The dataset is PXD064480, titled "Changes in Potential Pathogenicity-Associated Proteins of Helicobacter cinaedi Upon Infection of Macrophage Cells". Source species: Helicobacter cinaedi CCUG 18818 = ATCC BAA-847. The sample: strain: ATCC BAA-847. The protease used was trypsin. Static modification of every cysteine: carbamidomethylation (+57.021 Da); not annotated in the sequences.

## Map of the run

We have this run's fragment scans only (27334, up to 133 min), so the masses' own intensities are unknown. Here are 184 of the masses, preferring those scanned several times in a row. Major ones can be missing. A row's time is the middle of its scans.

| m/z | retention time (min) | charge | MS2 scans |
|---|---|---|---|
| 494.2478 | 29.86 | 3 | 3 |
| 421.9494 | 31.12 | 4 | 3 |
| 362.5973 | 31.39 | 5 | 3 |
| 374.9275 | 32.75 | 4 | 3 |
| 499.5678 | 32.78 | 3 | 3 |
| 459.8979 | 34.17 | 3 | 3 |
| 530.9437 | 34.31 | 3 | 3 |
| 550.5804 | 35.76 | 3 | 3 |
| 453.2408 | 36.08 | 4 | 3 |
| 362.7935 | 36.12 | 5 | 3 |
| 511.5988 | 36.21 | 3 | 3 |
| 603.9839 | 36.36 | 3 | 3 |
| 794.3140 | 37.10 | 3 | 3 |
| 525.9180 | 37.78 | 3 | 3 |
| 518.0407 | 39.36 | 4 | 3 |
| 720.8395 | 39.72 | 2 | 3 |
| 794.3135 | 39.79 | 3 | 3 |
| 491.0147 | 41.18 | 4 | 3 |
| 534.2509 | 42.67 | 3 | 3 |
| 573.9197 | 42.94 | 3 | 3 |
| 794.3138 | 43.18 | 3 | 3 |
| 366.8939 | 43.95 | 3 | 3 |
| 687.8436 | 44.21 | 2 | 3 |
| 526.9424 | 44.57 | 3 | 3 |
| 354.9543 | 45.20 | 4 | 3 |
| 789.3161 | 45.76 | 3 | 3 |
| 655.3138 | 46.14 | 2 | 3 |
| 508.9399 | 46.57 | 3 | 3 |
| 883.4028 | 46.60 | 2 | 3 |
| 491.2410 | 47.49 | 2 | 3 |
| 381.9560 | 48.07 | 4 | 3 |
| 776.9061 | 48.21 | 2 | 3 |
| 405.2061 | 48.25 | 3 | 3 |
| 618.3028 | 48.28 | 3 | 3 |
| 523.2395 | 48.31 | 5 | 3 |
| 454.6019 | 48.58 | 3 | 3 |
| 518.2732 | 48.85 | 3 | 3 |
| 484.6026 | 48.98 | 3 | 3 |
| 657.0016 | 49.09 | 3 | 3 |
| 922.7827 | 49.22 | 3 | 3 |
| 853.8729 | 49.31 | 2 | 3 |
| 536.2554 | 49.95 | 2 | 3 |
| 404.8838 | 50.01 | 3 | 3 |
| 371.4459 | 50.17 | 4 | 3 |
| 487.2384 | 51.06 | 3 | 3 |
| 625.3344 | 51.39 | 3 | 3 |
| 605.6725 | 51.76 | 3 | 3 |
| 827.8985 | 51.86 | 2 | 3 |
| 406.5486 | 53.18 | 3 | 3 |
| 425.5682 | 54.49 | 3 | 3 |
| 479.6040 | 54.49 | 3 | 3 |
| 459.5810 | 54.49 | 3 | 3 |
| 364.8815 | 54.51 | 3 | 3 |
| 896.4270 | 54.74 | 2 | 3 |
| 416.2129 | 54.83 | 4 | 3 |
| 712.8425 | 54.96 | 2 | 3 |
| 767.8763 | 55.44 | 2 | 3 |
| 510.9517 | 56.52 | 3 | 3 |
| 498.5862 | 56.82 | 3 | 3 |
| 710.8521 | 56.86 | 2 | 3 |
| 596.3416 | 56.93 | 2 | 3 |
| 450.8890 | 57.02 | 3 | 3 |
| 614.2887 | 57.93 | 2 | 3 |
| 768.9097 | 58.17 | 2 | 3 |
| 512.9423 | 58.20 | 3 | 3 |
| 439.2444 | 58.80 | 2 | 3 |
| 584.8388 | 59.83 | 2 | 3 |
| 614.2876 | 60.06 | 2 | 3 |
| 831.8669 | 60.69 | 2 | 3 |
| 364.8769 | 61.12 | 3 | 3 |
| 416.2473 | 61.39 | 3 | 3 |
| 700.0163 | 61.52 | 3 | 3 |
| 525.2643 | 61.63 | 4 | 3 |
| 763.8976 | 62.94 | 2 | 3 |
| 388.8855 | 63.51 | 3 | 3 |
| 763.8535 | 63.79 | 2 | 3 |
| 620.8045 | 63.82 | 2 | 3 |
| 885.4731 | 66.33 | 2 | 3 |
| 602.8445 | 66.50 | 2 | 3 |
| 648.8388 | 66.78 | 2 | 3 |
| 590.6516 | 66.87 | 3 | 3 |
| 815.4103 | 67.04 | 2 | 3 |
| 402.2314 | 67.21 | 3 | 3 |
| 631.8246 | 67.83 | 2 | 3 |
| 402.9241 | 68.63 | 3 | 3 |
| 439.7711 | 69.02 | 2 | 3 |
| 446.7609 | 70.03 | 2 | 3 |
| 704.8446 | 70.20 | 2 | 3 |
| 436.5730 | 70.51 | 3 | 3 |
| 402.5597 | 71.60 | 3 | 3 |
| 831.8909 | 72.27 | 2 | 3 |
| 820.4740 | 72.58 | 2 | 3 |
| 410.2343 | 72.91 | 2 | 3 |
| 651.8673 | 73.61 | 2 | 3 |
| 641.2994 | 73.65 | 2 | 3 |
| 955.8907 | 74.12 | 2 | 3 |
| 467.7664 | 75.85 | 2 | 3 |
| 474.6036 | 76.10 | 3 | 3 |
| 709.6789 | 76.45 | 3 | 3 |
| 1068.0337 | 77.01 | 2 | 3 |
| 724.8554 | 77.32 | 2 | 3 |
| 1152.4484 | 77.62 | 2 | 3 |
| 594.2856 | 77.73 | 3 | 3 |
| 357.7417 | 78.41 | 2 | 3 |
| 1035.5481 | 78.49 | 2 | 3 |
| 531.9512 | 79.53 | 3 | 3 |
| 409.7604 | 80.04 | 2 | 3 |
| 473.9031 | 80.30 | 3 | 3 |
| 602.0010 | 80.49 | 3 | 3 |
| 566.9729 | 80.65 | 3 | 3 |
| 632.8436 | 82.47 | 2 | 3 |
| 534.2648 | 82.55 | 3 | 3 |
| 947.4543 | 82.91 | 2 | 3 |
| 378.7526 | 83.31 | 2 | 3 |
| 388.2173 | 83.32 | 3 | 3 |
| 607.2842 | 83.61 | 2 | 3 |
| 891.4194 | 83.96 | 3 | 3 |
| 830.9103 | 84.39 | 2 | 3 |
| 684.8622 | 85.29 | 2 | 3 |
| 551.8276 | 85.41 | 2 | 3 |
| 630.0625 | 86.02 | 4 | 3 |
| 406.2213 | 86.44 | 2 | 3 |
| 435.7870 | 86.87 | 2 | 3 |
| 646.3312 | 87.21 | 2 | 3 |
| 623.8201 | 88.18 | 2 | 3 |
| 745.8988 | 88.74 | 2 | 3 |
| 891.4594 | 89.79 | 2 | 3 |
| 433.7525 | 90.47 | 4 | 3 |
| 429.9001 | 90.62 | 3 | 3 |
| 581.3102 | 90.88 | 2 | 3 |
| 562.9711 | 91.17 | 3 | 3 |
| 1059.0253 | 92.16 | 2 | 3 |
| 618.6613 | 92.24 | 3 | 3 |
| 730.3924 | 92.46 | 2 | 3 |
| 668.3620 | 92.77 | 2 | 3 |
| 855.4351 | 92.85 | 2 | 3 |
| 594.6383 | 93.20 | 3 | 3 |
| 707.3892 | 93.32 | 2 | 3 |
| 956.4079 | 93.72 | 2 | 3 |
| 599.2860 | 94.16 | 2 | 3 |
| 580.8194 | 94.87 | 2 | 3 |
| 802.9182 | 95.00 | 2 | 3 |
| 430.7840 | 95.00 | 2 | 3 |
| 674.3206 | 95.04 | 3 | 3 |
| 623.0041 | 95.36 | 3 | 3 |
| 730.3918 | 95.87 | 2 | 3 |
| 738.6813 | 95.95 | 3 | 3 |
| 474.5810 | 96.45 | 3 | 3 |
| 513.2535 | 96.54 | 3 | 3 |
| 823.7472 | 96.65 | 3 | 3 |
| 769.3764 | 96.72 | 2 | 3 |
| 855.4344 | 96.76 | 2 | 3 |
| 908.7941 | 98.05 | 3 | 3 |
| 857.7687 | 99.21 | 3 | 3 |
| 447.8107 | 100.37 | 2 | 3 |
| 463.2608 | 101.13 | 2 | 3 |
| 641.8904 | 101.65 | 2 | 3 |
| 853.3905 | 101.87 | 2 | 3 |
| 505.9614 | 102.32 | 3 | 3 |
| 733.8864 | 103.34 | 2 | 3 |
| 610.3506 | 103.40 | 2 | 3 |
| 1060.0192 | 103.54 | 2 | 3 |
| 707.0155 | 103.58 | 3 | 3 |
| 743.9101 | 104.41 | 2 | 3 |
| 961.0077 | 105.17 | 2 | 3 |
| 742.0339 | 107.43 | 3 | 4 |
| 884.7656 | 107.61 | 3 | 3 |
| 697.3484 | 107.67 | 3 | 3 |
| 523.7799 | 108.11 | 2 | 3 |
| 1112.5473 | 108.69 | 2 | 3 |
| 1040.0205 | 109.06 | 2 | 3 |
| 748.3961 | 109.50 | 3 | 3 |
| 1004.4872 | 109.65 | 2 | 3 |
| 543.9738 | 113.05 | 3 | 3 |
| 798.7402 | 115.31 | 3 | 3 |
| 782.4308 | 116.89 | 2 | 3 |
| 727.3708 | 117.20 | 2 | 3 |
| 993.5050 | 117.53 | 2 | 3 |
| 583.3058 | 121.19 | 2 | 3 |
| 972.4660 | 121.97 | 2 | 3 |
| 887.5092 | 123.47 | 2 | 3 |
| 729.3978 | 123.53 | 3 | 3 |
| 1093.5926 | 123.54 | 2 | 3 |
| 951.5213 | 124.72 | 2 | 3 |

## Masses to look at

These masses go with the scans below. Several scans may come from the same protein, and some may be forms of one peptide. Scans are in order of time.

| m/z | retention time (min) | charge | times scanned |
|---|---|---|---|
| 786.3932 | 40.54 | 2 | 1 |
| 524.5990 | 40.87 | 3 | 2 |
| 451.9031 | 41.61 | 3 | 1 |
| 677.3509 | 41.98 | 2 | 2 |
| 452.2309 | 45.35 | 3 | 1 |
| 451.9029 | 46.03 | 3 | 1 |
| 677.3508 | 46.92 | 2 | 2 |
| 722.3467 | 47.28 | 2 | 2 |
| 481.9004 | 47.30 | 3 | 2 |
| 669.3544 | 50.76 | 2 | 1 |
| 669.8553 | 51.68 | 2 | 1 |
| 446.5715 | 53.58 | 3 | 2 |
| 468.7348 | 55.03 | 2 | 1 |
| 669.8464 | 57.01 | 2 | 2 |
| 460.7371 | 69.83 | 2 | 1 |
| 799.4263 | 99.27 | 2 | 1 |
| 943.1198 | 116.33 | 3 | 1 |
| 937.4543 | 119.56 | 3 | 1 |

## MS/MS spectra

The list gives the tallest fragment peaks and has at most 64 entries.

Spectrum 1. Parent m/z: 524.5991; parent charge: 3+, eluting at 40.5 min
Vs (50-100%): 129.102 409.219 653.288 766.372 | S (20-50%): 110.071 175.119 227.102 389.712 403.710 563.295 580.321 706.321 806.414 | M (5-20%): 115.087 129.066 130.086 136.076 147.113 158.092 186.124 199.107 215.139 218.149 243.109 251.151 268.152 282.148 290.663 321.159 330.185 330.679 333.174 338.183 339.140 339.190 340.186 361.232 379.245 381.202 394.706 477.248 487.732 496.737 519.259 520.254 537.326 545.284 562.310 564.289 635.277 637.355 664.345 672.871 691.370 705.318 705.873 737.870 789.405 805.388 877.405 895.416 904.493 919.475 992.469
Peptide: KLHSNPELEDAYR
Assignment confidence: almost certain
Source protein: Fumarate reductase flavoprotein subunit (frdA, A0AAI8MPC7)
Peak identities:
  110.071 immonium H
  136.076 immonium Y
  158.092 y1-17
  175.119 y1
  199.107 internal-PE-28
  227.102 internal-PE
  251.151 internal-LH
  282.148 b5-17^2
  290.663 b5^2
  321.159 y2-17
  330.185 b6-18^2
  330.679 b6-17^2
  338.183 y2
  339.140 internal-HSN
  339.190 b6^2
  340.186 internal-PEL
  361.232 b3-18
  379.245 b3
  394.706 b7-18^2
  403.710 b7^2
  409.219 y3
  487.732 y8-18^2
  496.737 y8^2
  562.310 b5-18
  563.295 b5-17
  580.321 b5
  635.277 y5-18
  653.288 y5
  766.372 y6
  806.414 b7
  877.405 y7-18
  895.416 y7
  992.469 y8

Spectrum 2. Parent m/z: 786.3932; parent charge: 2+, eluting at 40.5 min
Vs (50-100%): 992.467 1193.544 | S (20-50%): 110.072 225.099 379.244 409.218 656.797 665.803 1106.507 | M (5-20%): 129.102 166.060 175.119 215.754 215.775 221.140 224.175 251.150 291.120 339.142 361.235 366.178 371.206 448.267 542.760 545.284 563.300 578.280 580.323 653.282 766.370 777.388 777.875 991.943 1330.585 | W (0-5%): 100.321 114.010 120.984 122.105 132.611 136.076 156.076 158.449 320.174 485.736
The same neutral mass as scan 1, at another charge and at about the same time. Recurring here: scan 1's b3, b5, y1, y3, y5, y6 and y8.
Peptide: KLHSNPELEDAYR
Assignment confidence: almost certain
Source protein: Fumarate reductase flavoprotein subunit (frdA, A0AAI8MPC7)
Peak identities:
  110.072 immonium H
  136.076 immonium Y
  175.119 y1
  224.175 b2-18
  225.099 internal-HS
  251.150 internal-LH
  339.142 internal-HSN
  361.235 b3-18
  379.244 b3
  409.218 y3
  448.267 b4-18
  563.300 b5-17
  580.323 b5
  653.282 y5
  656.797 y11-18^2
  665.803 y11^2
  766.370 y6
  777.388 prec-18^2
  777.875 prec-17^2
  992.467 y8
  1106.507 y9
  1193.544 y10
  1330.585 y11

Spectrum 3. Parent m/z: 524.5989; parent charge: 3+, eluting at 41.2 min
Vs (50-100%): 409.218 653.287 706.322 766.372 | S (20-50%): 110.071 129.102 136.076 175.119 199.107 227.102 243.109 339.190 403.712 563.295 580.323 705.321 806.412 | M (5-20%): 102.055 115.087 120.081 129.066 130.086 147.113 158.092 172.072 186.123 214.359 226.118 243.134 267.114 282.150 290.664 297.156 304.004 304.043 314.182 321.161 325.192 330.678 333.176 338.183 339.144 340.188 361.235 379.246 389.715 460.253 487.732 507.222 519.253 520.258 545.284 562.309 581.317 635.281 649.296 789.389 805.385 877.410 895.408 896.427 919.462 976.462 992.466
Same precursor as scan 1. Recurring here: that scan's b7^2, y1, y2, y3, y5, y6, y7 and y8.
Peptide: KLHSNPELEDAYR
Assignment confidence: almost certain
Source protein: Fumarate reductase flavoprotein subunit (frdA, A0AAI8MPC7)
Peak identities:
  102.055 immonium E
  110.071 immonium H
  136.076 immonium Y
  158.092 y1-17
  175.119 y1
  199.107 internal-PE-28
  227.102 internal-PE
  243.134 internal-EL
  282.150 b5-17^2
  290.664 b5^2
  321.161 y2-17
  330.678 b6-17^2
  338.183 y2
  339.144 internal-HSN
  339.190 b6^2
  340.188 internal-PEL
  361.235 b3-18
  379.246 b3
  403.712 b7^2
  409.218 y3
  460.253 b8^2
  487.732 y8-18^2
  507.222 y4-17
  562.309 b5-18
  563.295 b5-17
  580.323 b5
  635.281 y5-18
  653.287 y5
  766.372 y6
  789.389 b7-17
  806.412 b7
  877.410 y7-18
  895.408 y7
  992.466 y8

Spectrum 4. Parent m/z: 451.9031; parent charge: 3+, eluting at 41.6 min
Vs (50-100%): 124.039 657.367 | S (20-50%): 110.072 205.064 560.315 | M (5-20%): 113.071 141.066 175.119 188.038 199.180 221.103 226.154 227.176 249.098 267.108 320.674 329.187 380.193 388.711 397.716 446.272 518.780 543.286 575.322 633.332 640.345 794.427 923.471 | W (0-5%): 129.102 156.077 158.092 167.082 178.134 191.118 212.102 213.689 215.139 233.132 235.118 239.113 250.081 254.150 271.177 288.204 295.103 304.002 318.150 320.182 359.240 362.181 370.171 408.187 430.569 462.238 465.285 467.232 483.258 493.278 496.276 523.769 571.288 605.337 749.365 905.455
Peptide: GM(ox)IIEHPNSAIR
Assignment confidence: almost certain
Source protein: Fumarate reductase flavoprotein subunit (frdA, A0AAI8MPC7)
Peak identities:
  110.072 immonium H
  141.066 b2-64
  158.092 y1-17
  175.119 y1
  199.180 internal-II-28
  205.064 b2
  212.102 internal-PN
  227.176 internal-II
  235.118 internal-HP
  239.113 internal-EH-28
  249.098 internal-EH-18
  254.150 b3-64
  267.108 internal-EH
  271.177 y2-17
  288.204 y2
  318.150 b3
  320.182 y6-18^2
  320.674 y6-17^2
  329.187 y6^2
  359.240 y3
  362.181 internal-IEH-18
  370.171 internal-PNSA
  380.193 internal-IEH
  388.711 y7-18^2
  397.716 y7^2
  430.569 prec-64^3
  446.272 y4
  462.238 y8^2
  483.258 internal-PNSAI
  493.278 internal-IIEH
  496.276 b5-64
  518.780 y9^2
  543.286 y5-17
  560.315 y5
  575.322 y10^2
  633.332 b6-64
  640.345 y6-17
  657.367 y6
  794.427 y7
  905.455 y8-18
  923.471 y8

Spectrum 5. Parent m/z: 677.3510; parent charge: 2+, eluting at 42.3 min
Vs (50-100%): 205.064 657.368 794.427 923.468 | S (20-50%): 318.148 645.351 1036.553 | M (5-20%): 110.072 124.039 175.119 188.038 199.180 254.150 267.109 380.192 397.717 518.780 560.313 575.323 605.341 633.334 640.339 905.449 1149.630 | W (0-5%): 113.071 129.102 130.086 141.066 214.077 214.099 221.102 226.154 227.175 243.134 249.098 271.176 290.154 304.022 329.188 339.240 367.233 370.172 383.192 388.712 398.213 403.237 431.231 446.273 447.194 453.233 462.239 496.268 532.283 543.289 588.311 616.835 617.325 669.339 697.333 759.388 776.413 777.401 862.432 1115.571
Same neutral mass as scan 4, in a different charge state. The peaks in common include scan 4's y6, y6^2, y7, y7^2, y8, y8^2, y9^2 and y10^2.
Peptide: GM(ox)IIEHPNSAIR
Assignment confidence: almost certain
Source protein: Fumarate reductase flavoprotein subunit (frdA, A0AAI8MPC7)
Peak identities:
  110.072 immonium H
  141.066 b2-64
  175.119 y1
  199.180 internal-II-28
  205.064 b2
  227.175 internal-II
  243.134 internal-IE
  249.098 internal-EH-18
  254.150 b3-64
  267.109 internal-EH
  271.176 y2-17
  290.154 a3
  318.148 b3
  329.188 y6^2
  367.233 b4-64
  370.172 internal-PNSA
  380.192 internal-IEH
  388.712 y7-18^2
  397.717 y7^2
  403.237 a4
  431.231 b4
  446.273 y4
  453.233 y8-18^2
  462.239 y8^2
  518.780 y9^2
  543.289 y5-17
  560.313 y5
  575.323 y10^2
  633.334 b6-64
  640.339 y6-17
  645.351 prec-64^2
  657.368 y6
  669.339 a6
  697.333 b6
  776.413 y7-18
  777.401 y7-17
  794.427 y7
  923.468 y8
  1036.553 y9
  1149.630 y10

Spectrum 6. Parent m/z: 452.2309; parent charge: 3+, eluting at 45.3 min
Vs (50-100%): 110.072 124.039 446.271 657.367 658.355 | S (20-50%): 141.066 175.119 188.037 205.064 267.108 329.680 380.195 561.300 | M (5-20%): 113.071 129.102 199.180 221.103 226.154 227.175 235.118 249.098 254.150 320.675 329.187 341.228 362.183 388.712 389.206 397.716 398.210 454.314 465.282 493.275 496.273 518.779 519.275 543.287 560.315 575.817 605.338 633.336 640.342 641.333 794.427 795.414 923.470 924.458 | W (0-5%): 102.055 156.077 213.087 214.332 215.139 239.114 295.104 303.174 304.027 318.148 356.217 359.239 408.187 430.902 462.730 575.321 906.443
Against scan 4, the neutral mass is about 0.98 Da heavier. Recurring here: that scan's b2, b3, y1, y3 and y4. Shifted by that mass, divided by the ion's charge: scan 4's y5 to 561.300, y6 to 658.355, y6^2 to 329.680, y7 to 795.414, y7^2 to 398.210.
Peptide: GM(ox)IIEHPN(deam)SAIR
Assignment confidence: highly likely
Source protein: Fumarate reductase flavoprotein subunit (frdA, A0AAI8MPC7)
Peak identities:
  102.055 immonium E
  110.072 immonium H
  141.066 b2-64
  175.119 y1
  199.180 internal-II-28
  205.064 b2
  213.087 internal-PN(deam)
  227.175 internal-II
  235.118 internal-HP
  239.114 internal-EH-28
  249.098 internal-EH-18
  254.150 b3-64
  267.108 internal-EH
  318.148 b3
  320.675 y6-18^2
  329.680 y6^2
  341.228 y3-18
  356.217 internal-IIE
  359.239 y3
  362.183 internal-IEH-18
  380.195 internal-IEH
  389.206 y7-18^2
  398.210 y7^2
  430.902 prec-64^3
  446.271 y4
  462.730 y8^2
  493.275 internal-IIEH
  496.273 b5-64
  519.275 y9^2
  543.287 y5-18
  561.300 y5
  575.817 y10^2
  633.336 b6-64
  640.342 y6-18
  641.333 y6-17
  658.355 y6
  795.414 y7
  906.443 y8-18
  924.458 y8

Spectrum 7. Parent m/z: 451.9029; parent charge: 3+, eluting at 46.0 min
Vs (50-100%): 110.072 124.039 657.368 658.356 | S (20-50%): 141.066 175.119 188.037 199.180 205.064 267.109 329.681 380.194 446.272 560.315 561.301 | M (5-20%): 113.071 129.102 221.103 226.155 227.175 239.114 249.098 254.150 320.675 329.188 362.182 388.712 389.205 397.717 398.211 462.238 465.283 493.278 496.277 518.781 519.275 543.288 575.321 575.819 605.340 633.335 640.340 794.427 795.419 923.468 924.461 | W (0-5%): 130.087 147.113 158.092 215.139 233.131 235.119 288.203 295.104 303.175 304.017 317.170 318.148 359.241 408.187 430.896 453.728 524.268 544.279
Same neutral mass as scan 5, at another charge, but 4 min later. Shared peaks include scan 5's y6, y6^2, y7, y7^2, y8, y8^2, y9^2 and y10^2.
Peptide: GM(ox)IIEHPNSAIR
Assignment confidence: almost certain
Source protein: Fumarate reductase flavoprotein subunit (frdA, A0AAI8MPC7)
Peak identities:
  110.072 immonium H
  141.066 b2-64
  158.092 y1-17
  175.119 y1
  199.180 internal-II-28
  205.064 b2
  227.175 internal-II
  235.119 internal-HP
  239.114 internal-EH-28
  249.098 internal-EH-18
  254.150 b3-64
  267.109 internal-EH
  288.203 y2
  318.148 b3
  320.675 y6-17^2
  329.188 y6^2
  359.241 y3
  362.182 internal-IEH-18
  380.194 internal-IEH
  388.712 y7-18^2
  389.205 y7-17^2
  397.717 y7^2
  446.272 y4
  453.728 y8-17^2
  462.238 y8^2
  493.278 internal-IIEH
  496.277 b5-64
  518.781 y9^2
  543.288 y5-17
  560.315 y5
  575.321 y10^2
  575.819 y10^2 13C
  633.335 b6-64
  640.340 y6-17
  657.368 y6
  794.427 y7
  923.468 y8

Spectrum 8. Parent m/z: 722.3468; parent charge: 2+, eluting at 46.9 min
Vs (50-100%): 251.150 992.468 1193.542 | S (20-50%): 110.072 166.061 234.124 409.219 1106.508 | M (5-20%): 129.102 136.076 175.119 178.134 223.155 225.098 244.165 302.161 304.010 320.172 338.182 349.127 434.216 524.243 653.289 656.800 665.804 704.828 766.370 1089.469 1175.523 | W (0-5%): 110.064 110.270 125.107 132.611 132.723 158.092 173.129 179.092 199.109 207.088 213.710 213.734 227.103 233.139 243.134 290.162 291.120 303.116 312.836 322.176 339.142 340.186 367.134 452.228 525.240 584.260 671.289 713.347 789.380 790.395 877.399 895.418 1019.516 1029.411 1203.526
Relative to scan 2, the neutral mass is about 128.09 Da lighter. Shared peaks include scan 2's y1, y3, y5, y6, y8, y10 and y11^2. Moved by the same mass: scan 2's b3 to 251.150 (b2 here), b5 to 452.228 (b4 here).
Peptide: LHSNPELEDAYR
Assignment confidence: almost certain
Source protein: Fumarate reductase flavoprotein subunit (frdA, A0AAI8MPC7)
Peak identities:
  110.072 immonium H
  136.076 immonium Y
  158.092 y1-17
  175.119 y1
  199.109 internal-PE-28
  207.088 internal-HS-18
  223.155 a2
  225.098 internal-HS
  227.103 internal-PE
  233.139 b2-18
  243.134 internal-EL
  251.150 b2
  320.172 b3-18
  322.176 internal-PEL-18
  338.182 b3
  339.142 internal-HSN
  340.186 internal-PEL
  409.219 y3
  434.216 b4-18
  452.228 b4
  524.243 y4
  584.260 internal-PELED
  653.289 y5
  656.800 y11-18^2
  665.804 y11^2
  713.347 prec-18^2
  766.370 y6
  877.399 y7-18
  895.418 y7
  992.468 y8
  1106.508 b10
  1175.523 y10-18
  1193.542 y10

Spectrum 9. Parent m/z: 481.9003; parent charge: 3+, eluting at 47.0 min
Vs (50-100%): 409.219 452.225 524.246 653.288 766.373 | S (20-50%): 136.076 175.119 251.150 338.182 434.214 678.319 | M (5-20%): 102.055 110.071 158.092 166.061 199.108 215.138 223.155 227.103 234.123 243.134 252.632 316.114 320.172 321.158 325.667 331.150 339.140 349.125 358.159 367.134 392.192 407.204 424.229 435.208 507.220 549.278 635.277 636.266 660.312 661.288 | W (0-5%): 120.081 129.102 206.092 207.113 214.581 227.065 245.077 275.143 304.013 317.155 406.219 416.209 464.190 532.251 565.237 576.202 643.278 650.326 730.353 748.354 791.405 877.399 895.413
The same neutral mass as scan 8, at another charge and at about the same time. Shared peaks include scan 8's b3, b4, y1, y3, y4, y5, y6 and y7.
Peptide: LHSNPELEDAYR
Assignment confidence: almost certain
Source protein: Fumarate reductase flavoprotein subunit (frdA, A0AAI8MPC7)
Peak identities:
  102.055 immonium E
  110.071 immonium H
  136.076 immonium Y
  158.092 y1-17
  175.119 y1
  199.108 internal-PE-28
  215.138 internal-EL-28
  223.155 a2
  227.065 internal-ED-18
  227.103 internal-PE
  243.134 internal-EL
  245.077 internal-ED
  251.150 b2
  275.143 b5^2
  316.114 internal-EDA
  320.172 b3-18
  321.158 y2-17
  331.150 b6-17^2
  338.182 b3
  339.140 internal-HSN
  358.159 internal-LED
  392.192 y3-17
  409.219 y3
  424.229 a4
  434.214 b4-18
  452.225 b4
  507.220 y4-17
  524.246 y4
  532.251 b5-17
  549.278 b5
  635.277 y5-18
  636.266 y5-17
  650.326 a6
  653.288 y5
  660.312 b6-18
  661.288 b6-17
  678.319 b6
  766.373 y6
  791.405 b7
  877.399 y7-18
  895.413 y7

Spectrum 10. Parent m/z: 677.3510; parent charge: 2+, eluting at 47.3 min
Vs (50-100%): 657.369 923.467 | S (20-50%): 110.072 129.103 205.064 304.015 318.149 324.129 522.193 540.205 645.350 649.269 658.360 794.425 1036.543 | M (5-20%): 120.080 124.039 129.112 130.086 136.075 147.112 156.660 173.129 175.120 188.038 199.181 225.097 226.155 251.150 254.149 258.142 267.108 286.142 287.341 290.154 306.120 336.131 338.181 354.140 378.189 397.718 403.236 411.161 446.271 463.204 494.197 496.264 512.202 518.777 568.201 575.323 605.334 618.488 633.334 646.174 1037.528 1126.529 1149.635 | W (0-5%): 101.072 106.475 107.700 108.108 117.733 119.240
Same precursor as scan 5, but 5 min later. The peaks in common include that scan's y6, y7, y7^2, y8, y9, y9^2, y10 and y10^2.
Peptide: GM(ox)IIEHPNSAIR
Assignment confidence: almost certain
Source protein: Fumarate reductase flavoprotein subunit (frdA, A0AAI8MPC7)
Peak identities:
  110.072 immonium H
  129.112 immonium R
  175.120 y1
  205.064 b2
  254.149 b3-64
  267.108 internal-EH
  290.154 a3
  318.149 b3
  397.718 y7^2
  446.271 y4
  518.777 y9^2
  575.323 y10^2
  633.334 b6-64
  645.350 prec-64^2
  657.369 y6
  794.425 y7
  923.467 y8
  1036.543 y9
  1149.635 y10

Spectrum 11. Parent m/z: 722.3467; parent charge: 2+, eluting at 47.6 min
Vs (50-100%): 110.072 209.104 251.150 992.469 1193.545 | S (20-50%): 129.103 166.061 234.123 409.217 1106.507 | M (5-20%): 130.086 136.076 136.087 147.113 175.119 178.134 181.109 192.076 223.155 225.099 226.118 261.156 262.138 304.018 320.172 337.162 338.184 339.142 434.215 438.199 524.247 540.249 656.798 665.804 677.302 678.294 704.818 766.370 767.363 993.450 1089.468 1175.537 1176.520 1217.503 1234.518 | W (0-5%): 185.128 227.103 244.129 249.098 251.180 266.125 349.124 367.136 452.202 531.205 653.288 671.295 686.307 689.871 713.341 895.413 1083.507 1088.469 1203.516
Same precursor as scan 8. Recurring here: that scan's y3, y4, y5, y6, y7, y8, y10 and y11^2.
Peptide: LHSNPELEDAYR
Assignment confidence: almost certain
Source protein: Fumarate reductase flavoprotein subunit (frdA, A0AAI8MPC7)
Peak identities:
  110.072 immonium H
  136.076 immonium Y
  175.119 y1
  223.155 a2
  225.099 internal-HS
  227.103 internal-PE
  251.150 b2
  320.172 b3-18
  338.184 b3
  339.142 internal-HSN
  409.217 y3
  434.215 b4-18
  524.247 y4
  653.288 y5
  656.798 y11-18^2
  665.804 y11^2
  713.341 prec-18^2
  766.370 y6
  895.413 y7
  992.469 y8
  1106.507 b10
  1175.537 y10-18
  1176.520 y10-17
  1193.545 y10

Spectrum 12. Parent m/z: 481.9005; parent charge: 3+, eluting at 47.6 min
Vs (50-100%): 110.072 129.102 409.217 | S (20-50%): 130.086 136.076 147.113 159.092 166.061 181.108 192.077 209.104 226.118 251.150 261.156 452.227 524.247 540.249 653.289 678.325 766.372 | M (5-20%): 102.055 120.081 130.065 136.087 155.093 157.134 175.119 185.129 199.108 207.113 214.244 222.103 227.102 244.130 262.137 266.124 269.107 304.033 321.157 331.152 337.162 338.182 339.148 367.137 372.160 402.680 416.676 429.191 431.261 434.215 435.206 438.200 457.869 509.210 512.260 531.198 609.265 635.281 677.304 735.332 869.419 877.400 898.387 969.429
The same precursor as scan 9. Shared peaks include scan 9's b3, b4, b6, y1, y3, y4, y5 and y6.
Peptide: LHSNPELEDAYR
Assignment confidence: almost certain
Source protein: Fumarate reductase flavoprotein subunit (frdA, A0AAI8MPC7)
Peak identities:
  102.055 immonium E
  110.072 immonium H
  136.076 immonium Y
  175.119 y1
  199.108 internal-PE-28
  227.102 internal-PE
  251.150 b2
  321.157 y2-17
  331.152 b6-17^2
  338.182 b3
  409.217 y3
  434.215 b4-18
  452.227 b4
  524.247 y4
  653.289 y5
  678.325 b6
  766.372 y6
  877.400 y7-18

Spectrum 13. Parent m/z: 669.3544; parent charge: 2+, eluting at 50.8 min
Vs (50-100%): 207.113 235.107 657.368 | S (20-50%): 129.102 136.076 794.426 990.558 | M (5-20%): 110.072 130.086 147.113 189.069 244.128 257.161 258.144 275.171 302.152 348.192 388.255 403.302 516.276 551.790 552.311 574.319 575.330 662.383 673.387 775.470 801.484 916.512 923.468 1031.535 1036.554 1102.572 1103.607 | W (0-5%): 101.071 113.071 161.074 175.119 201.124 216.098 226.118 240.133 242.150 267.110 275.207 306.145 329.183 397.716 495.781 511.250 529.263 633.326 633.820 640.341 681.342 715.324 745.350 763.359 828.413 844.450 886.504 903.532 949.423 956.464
Against scan 7, the neutral mass is about 15.99 Da lighter. Recurring here: scan 7's y1, y6, y7, y7^2 and y8. Shifted by that mass: that scan's b2 to 189.069, b3 to 302.152.
Peptide: GMIIEHPNSAIR
Assignment confidence: almost certain
Source protein: Fumarate reductase flavoprotein subunit (frdA, A0AAI8MPC7)
Peak identities:
  110.072 immonium H
  161.074 a2
  175.119 y1
  189.069 b2
  302.152 b3
  397.716 y7^2
  640.341 y6-17
  657.368 y6
  681.342 b6
  794.426 y7
  923.468 y8
  1036.554 y9
Probable co-eluting peptide: SFLSQLSGDKKK (2+), giving y1 147.113, b2 235.107, y2 275.207, b3 348.192, y3 403.302, y6 662.383, y7 775.470, y9 990.558

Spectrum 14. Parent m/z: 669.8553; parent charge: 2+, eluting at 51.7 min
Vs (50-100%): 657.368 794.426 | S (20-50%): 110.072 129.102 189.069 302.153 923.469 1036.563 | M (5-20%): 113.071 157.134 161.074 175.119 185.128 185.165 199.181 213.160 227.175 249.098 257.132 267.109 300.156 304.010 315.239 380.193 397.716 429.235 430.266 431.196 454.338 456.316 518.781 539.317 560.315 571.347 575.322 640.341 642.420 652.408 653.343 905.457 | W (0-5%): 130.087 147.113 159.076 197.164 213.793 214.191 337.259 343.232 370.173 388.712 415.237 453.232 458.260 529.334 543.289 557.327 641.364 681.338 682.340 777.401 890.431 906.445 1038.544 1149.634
Peptide: GMIIEHPNSAIR selected as M+1
Assignment confidence: almost certain
Source protein: Fumarate reductase flavoprotein subunit (frdA, A0AAI8MPC7)
Peak identities:
  110.072 immonium H
  157.134 internal-AI-28
  159.076 internal-SA
  161.074 a2
  175.119 y1
  185.128 internal-AI
  189.069 b2
  199.181 internal-II-28
  227.175 internal-II
  249.098 internal-EH-18
  267.109 internal-EH
  302.153 b3
  370.173 internal-PNSA
  380.193 internal-IEH
  388.712 y7-18^2
  397.716 y7^2
  415.237 b4
  453.232 y8-18^2
  518.781 y9^2
  543.289 y5-17
  560.315 y5
  575.322 y10^2
  640.341 y6-17
  653.343 a6
  657.368 y6
  681.338 b6
  682.340 b6 13C
  777.401 y7-17
  794.426 y7
  905.457 y8-18
  906.445 y8-17
  923.469 y8
  1149.634 y10

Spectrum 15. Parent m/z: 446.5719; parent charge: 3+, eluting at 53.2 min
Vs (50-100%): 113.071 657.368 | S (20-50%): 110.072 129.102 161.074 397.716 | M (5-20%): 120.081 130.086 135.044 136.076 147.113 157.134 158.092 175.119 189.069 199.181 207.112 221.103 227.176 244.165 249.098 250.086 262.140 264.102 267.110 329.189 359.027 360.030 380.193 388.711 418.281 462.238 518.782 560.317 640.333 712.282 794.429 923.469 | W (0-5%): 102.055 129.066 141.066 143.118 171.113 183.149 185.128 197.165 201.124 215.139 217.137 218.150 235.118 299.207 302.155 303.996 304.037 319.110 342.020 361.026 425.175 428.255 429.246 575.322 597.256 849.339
The same neutral mass as scan 13, in a different charge state, but 2 min later. Recurring here: scan 13's b2, b3, y1, y6, y7, y7^2 and y8.
Peptide: GMIIEHPNSAIR
Assignment confidence: almost certain
Source protein: Fumarate reductase flavoprotein subunit (frdA, A0AAI8MPC7)
Peak identities:
  102.055 immonium E
  110.072 immonium H
  157.134 internal-AI-28
  158.092 y1-17
  161.074 a2
  175.119 y1
  185.128 internal-AI
  189.069 b2
  199.181 internal-II-28
  227.176 internal-II
  235.118 internal-HP
  249.098 internal-EH-18
  267.110 internal-EH
  302.155 b3
  329.189 y6^2
  380.193 internal-IEH
  388.711 y7-18^2
  397.716 y7^2
  429.246 y4-17
  462.238 y8^2
  518.782 y9^2
  560.317 y5
  575.322 y10^2
  657.368 y6
  794.429 y7
  923.469 y8

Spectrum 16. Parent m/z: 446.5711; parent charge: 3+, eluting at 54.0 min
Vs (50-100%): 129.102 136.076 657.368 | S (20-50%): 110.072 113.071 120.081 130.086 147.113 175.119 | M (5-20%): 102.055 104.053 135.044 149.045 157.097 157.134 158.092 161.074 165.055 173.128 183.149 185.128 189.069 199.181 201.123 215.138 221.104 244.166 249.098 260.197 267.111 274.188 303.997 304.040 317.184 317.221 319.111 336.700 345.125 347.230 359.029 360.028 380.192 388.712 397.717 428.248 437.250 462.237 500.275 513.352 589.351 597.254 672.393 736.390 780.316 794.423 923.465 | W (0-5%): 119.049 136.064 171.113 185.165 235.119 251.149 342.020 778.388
The same precursor as scan 15. Recurring here: that scan's b2, y1, y6, y7, y7^2, y8 and y8^2.
Peptide: GMIIEHPNSAIR
Assignment confidence: almost certain
Source protein: Fumarate reductase flavoprotein subunit (frdA, A0AAI8MPC7)
Peak identities:
  102.055 immonium E
  104.053 immonium M
  110.072 immonium H
  158.092 y1-17
  161.074 a2
  175.119 y1
  189.069 b2
  380.192 internal-IEH
  388.712 y7-18^2
  397.717 y7^2
  462.237 y8^2
  657.368 y6
  778.388 b7
  794.423 y7
  923.465 y8

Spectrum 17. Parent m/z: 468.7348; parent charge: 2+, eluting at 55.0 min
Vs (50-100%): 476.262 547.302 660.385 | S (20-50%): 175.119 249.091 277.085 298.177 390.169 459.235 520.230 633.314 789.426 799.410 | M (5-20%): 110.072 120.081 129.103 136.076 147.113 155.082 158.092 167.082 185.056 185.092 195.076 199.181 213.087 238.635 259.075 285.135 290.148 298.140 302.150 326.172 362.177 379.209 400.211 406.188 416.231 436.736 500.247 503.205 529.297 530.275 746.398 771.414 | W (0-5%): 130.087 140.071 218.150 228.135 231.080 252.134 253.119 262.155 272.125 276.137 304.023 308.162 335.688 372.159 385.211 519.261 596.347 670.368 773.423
Peptide: M(ox)EIAPGFR
Assignment confidence: almost certain
Source protein: Fumarate reductase flavoprotein subunit (frdA, A0AAI8MPC7)
Peak identities:
  120.081 immonium F
  155.082 internal-PG
  158.092 y1-17
  175.119 y1
  213.087 b2-64
  238.635 y4^2
  249.091 a2
  259.075 b2-18
  277.085 b2
  302.150 internal-PGF
  326.172 b3-64
  362.177 a3
  372.159 b3-18
  379.209 y3
  390.169 b3
  436.736 prec-64^2
  459.235 y4-17
  476.262 y4
  530.275 y5-17
  547.302 y5
  660.385 y6
  771.414 y7-18
  789.426 y7

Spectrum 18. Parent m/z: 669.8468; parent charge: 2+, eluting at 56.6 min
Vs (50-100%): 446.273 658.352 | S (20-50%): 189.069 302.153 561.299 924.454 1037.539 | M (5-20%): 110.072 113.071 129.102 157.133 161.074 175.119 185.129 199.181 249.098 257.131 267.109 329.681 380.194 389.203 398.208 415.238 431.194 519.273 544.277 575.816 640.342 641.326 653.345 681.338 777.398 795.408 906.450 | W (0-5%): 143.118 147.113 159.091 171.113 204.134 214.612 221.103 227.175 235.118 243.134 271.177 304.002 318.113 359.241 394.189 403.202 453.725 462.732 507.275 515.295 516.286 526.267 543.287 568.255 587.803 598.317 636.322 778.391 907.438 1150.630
Against scan 13, this peptide measures about 0.98 Da heavier. Shared peaks include scan 13's b2, b3, b6 and y1. Shifted by that mass, divided by the ion's charge: that scan's y6 to 658.352, y7 to 795.408, y7^2 to 398.208, y8 to 924.454, y9 to 1037.539.
Peptide: GMIIEHPN(deam)SAIR
Assignment confidence: almost certain
Source protein: Fumarate reductase flavoprotein subunit (frdA, A0AAI8MPC7)
Peak identities:
  110.072 immonium H
  157.133 internal-AI-28
  161.074 a2
  175.119 y1
  185.129 internal-AI
  189.069 b2
  199.181 internal-II-28
  227.175 internal-II
  235.118 internal-HP
  243.134 internal-IE
  249.098 internal-EH-18
  267.109 internal-EH
  271.177 y2-17
  302.153 b3
  329.681 y6^2
  359.241 y3
  380.194 internal-IEH
  389.203 y7-18^2
  398.208 y7^2
  415.238 b4
  446.273 y4
  453.725 y8-18^2
  462.732 y8^2
  516.286 a5
  519.273 y9^2
  526.267 b5-18
  543.287 y5-18
  544.277 b5
  561.299 y5
  575.816 y10^2
  640.342 y6-18
  653.345 a6
  658.352 y6
  681.338 b6
  777.398 y7-18
  778.391 b7
  795.408 y7
  906.450 y8-18
  924.454 y8
  1037.539 y9
  1150.630 y10

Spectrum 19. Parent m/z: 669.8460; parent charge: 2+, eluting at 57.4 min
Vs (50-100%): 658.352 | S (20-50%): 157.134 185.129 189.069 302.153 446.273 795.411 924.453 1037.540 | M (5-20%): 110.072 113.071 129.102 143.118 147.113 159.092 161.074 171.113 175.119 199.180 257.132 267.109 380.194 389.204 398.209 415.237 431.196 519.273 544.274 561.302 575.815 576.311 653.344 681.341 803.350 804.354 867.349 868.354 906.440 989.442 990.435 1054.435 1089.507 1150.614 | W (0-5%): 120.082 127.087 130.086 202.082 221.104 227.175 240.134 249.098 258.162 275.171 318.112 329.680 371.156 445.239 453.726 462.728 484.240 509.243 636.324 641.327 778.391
Same precursor as scan 18. The peaks in common include that scan's y7, y7^2, y8, y8^2, y9, y9^2, y10 and y10^2.
Peptide: GMIIEHPN(deam)SAIR
Assignment confidence: almost certain
Source protein: Fumarate reductase flavoprotein subunit (frdA, A0AAI8MPC7)
Peak identities:
  110.072 immonium H
  157.134 internal-AI-28
  161.074 a2
  175.119 y1
  185.129 internal-AI
  189.069 b2
  199.180 internal-II-28
  227.175 internal-II
  249.098 internal-EH-18
  267.109 internal-EH
  302.153 b3
  329.680 y6^2
  371.156 internal-PN(deam)SA
  380.194 internal-IEH
  389.204 y7-18^2
  398.209 y7^2
  415.237 b4
  446.273 y4
  453.726 y8-18^2
  462.728 y8^2
  484.240 internal-PN(deam)SAI
  519.273 y9^2
  561.302 y5
  575.815 y10^2
  653.344 a6
  658.352 y6
  681.341 b6
  778.391 b7
  795.411 y7
  906.440 y8-18
  924.453 y8
  1037.540 y9
  1150.614 y10

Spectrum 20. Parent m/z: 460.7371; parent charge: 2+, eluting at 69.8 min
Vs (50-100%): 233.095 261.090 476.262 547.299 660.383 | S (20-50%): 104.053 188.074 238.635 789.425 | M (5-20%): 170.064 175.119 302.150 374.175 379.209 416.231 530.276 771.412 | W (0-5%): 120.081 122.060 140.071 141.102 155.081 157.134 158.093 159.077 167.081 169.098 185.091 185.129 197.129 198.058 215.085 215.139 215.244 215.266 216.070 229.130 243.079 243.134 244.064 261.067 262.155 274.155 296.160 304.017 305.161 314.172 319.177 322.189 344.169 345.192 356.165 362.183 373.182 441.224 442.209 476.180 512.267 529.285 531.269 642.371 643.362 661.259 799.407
Compared with scan 17, the neutral mass is about 16.00 Da lighter. Shared peaks include that scan's y1, y3, y4, y4^2, y5, y6 and y7. Shifted by that mass: that scan's b2 to 261.090, b3 to 374.175.
Peptide: MEIAPGFR
Assignment confidence: almost certain
Source protein: Fumarate reductase flavoprotein subunit (frdA, A0AAI8MPC7)
Peak identities:
  104.053 immonium M
  120.081 immonium F
  141.102 internal-AP-28
  155.081 internal-PG
  157.134 internal-IA-28
  158.093 y1-17
  169.098 internal-AP
  175.119 y1
  185.129 internal-IA
  215.139 internal-EI-28
  233.095 a2
  238.635 y4^2
  243.079 b2-18
  243.134 internal-EI
  261.090 b2
  274.155 y5^2
  296.160 internal-EIA-18
  302.150 internal-PGF
  305.161 y2-17
  314.172 internal-EIA
  322.189 y2
  356.165 b3-18
  362.183 y3-17
  374.175 b3
  379.209 y3
  476.262 y4
  530.276 y5-17
  547.299 y5
  643.362 y6-17
  660.383 y6
  771.412 y7-18
  789.425 y7

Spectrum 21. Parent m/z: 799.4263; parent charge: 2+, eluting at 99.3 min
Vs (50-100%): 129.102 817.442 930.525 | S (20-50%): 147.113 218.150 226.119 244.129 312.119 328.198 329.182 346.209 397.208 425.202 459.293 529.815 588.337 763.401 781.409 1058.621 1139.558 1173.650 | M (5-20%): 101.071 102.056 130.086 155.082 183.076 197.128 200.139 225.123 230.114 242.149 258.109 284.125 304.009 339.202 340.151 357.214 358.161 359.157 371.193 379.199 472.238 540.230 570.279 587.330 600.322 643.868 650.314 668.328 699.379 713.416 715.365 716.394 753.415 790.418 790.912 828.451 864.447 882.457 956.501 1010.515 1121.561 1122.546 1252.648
Peptide: (pyro)-QAEIDKITQEIQAK
Assignment confidence: almost certain
Source protein: Fumarate reductase flavoprotein subunit (frdA, A0AAI8MPC7)
Peak identities:
  101.071 immonium Q
  102.056 immonium E
  129.102 y1-18
  130.086 y1-17
  147.113 y1
  155.082 a2
  183.076 b2
  200.139 y2-18
  218.150 y2
  230.114 internal-TQ
  242.149 internal-IQ
  244.129 internal-DK
  258.109 internal-QE
  284.125 a3
  312.119 b3
  328.198 y3-18
  329.182 y3-17
  340.151 internal-EID-18
  346.209 y3
  357.214 internal-IDK
  358.161 internal-EID
  359.157 internal-TQE
  371.193 internal-QEI
  397.208 a4
  425.202 b4
  459.293 y4
  472.238 internal-ITQE
  529.815 y9^2
  540.230 b5
  570.279 b10^2
  587.330 y10^2
  588.337 y5
  643.868 y11^2
  650.314 b6-18
  668.328 b6
  716.394 y6
  753.415 a7
  763.401 b7-18
  781.409 b7
  790.418 prec-18^2
  790.912 prec-17^2
  817.442 y7
  864.447 b8-18
  882.457 b8
  930.525 y8
  1010.515 b9
  1058.621 y9
  1139.558 b10
  1173.650 y10
  1252.648 b11

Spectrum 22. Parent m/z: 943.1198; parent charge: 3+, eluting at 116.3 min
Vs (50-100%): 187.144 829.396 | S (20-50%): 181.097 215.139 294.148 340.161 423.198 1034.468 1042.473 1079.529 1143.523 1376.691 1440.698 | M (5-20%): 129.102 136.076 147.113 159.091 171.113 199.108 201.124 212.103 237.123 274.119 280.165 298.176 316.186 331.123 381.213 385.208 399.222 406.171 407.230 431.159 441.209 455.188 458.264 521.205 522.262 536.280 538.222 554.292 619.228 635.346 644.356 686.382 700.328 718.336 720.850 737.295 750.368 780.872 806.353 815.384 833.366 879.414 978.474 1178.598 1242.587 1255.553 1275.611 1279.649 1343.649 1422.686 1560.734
Peptide: TLTSWEDPNQTLPTVTYEDLDIM(ox)K selected as M+1
Assignment confidence: almost certain
Source protein: Fumarate reductase flavoprotein subunit (frdA, A0AAI8MPC7)
Peak identities:
  129.102 y1-18
  136.076 immonium Y
  147.113 y1
  159.091 immonium W
  171.113 internal-PT-28
  181.097 internal-PT-18
  187.144 a2
  199.108 internal-PT
  201.124 internal-TV
  212.103 internal-PN
  215.139 b2
  274.119 internal-SW
  294.148 y2
  298.176 b3-18
  316.186 b3
  340.161 internal-PNQ
  385.208 b4-18
  399.222 internal-PTVT
  407.230 y3
  431.159 internal-WED
  441.209 internal-PNQT
  455.188 internal-DPNQ
  458.264 y4-64
  522.262 y4
  554.292 internal-PNQTL
  635.346 y5
  700.328 b6-18
  718.336 b6
  720.850 y12^2
  750.368 y6
  833.366 b7
  879.414 y7
  978.474 y8-64
  1042.473 y8
  1079.529 y9-64
  1143.523 y9
  1178.598 y10-64
  1242.587 y10
  1255.553 b11-18
  1279.649 y11-64
  1343.649 y11
  1376.691 y12-64
  1422.686 y12-18
  1440.698 y12

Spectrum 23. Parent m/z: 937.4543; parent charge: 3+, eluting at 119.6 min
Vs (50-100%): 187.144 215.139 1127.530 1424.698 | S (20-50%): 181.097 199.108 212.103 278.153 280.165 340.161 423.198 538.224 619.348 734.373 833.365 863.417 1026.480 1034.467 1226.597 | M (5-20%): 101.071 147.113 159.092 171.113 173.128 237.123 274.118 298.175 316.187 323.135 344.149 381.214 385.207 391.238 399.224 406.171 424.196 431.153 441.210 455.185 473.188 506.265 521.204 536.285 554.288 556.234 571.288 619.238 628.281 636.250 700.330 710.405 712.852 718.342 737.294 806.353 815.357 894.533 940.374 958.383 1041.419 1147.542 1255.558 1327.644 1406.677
Peptide: TLTSWEDPNQTLPTVTYEDLDIMK
Assignment confidence: almost certain
Source protein: Fumarate reductase flavoprotein subunit (frdA, A0AAI8MPC7)
Peak identities:
  101.071 immonium Q
  147.113 y1
  159.092 immonium W
  171.113 internal-PT-28
  181.097 internal-PT-18
  187.144 a2
  199.108 internal-PT
  212.103 internal-PN
  215.139 b2
  274.118 internal-SW
  278.153 y2
  298.175 b3-18
  316.187 b3
  340.161 internal-PNQ
  385.207 b4-18
  391.238 y3
  399.224 internal-PTVT
  431.153 internal-WED
  441.210 internal-PNQT
  455.185 internal-DPNQ
  473.188 internal-EDLD
  506.265 y4
  571.288 b5-18
  619.348 y5
  700.330 b6-18
  712.852 y12^2
  718.342 b6
  734.373 y6
  815.357 b7-18
  833.365 b7
  863.417 y7
  1026.480 y8
  1127.530 y9
  1226.597 y10
  1255.558 b11-18
  1327.644 y11
  1406.677 y12-18
  1424.698 y12

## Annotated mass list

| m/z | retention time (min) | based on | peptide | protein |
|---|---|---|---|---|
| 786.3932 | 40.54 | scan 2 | KLHSNPELEDAYR | frdA |
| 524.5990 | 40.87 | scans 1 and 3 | KLHSNPELEDAYR | frdA |
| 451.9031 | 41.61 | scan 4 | GM(ox)IIEHPNSAIR | frdA |
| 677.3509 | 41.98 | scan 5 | GM(ox)IIEHPNSAIR | frdA |
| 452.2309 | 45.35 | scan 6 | GM(ox)IIEHPN(deam)SAIR | frdA |
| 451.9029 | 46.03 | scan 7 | GM(ox)IIEHPNSAIR | frdA |
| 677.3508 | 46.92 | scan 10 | GM(ox)IIEHPNSAIR | frdA |
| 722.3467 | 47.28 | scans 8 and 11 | LHSNPELEDAYR | frdA |
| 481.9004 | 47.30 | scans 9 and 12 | LHSNPELEDAYR | frdA |
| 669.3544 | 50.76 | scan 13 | GMIIEHPNSAIR | frdA |
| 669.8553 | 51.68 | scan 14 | GMIIEHPNSAIR selected as M+1 | frdA |
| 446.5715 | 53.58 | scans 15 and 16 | GMIIEHPNSAIR | frdA |
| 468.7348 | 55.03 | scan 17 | M(ox)EIAPGFR | frdA |
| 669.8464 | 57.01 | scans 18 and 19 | GMIIEHPN(deam)SAIR | frdA |
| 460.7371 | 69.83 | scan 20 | MEIAPGFR | frdA |
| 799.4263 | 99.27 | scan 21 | (pyro)-QAEIDKITQEIQAK | frdA |
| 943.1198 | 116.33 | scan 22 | TLTSWEDPNQTLPTVTYEDLDIM(ox)K selected as M+1 | frdA |
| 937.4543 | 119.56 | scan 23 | TLTSWEDPNQTLPTVTYEDLDIMK | frdA |

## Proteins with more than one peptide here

- Scans 1, 2, 3, 4, 5, 6, 7, 8, 9, 10, 11, 12, 13, 14, 15, 16, 17, 18, 19, 20, 21, 22 and 23: 6 peptides of Fumarate reductase flavoprotein subunit (frdA, A0AAI8MPC7). These scans cover residues 512-524, 566-597 and 603-628 of its 658 residues.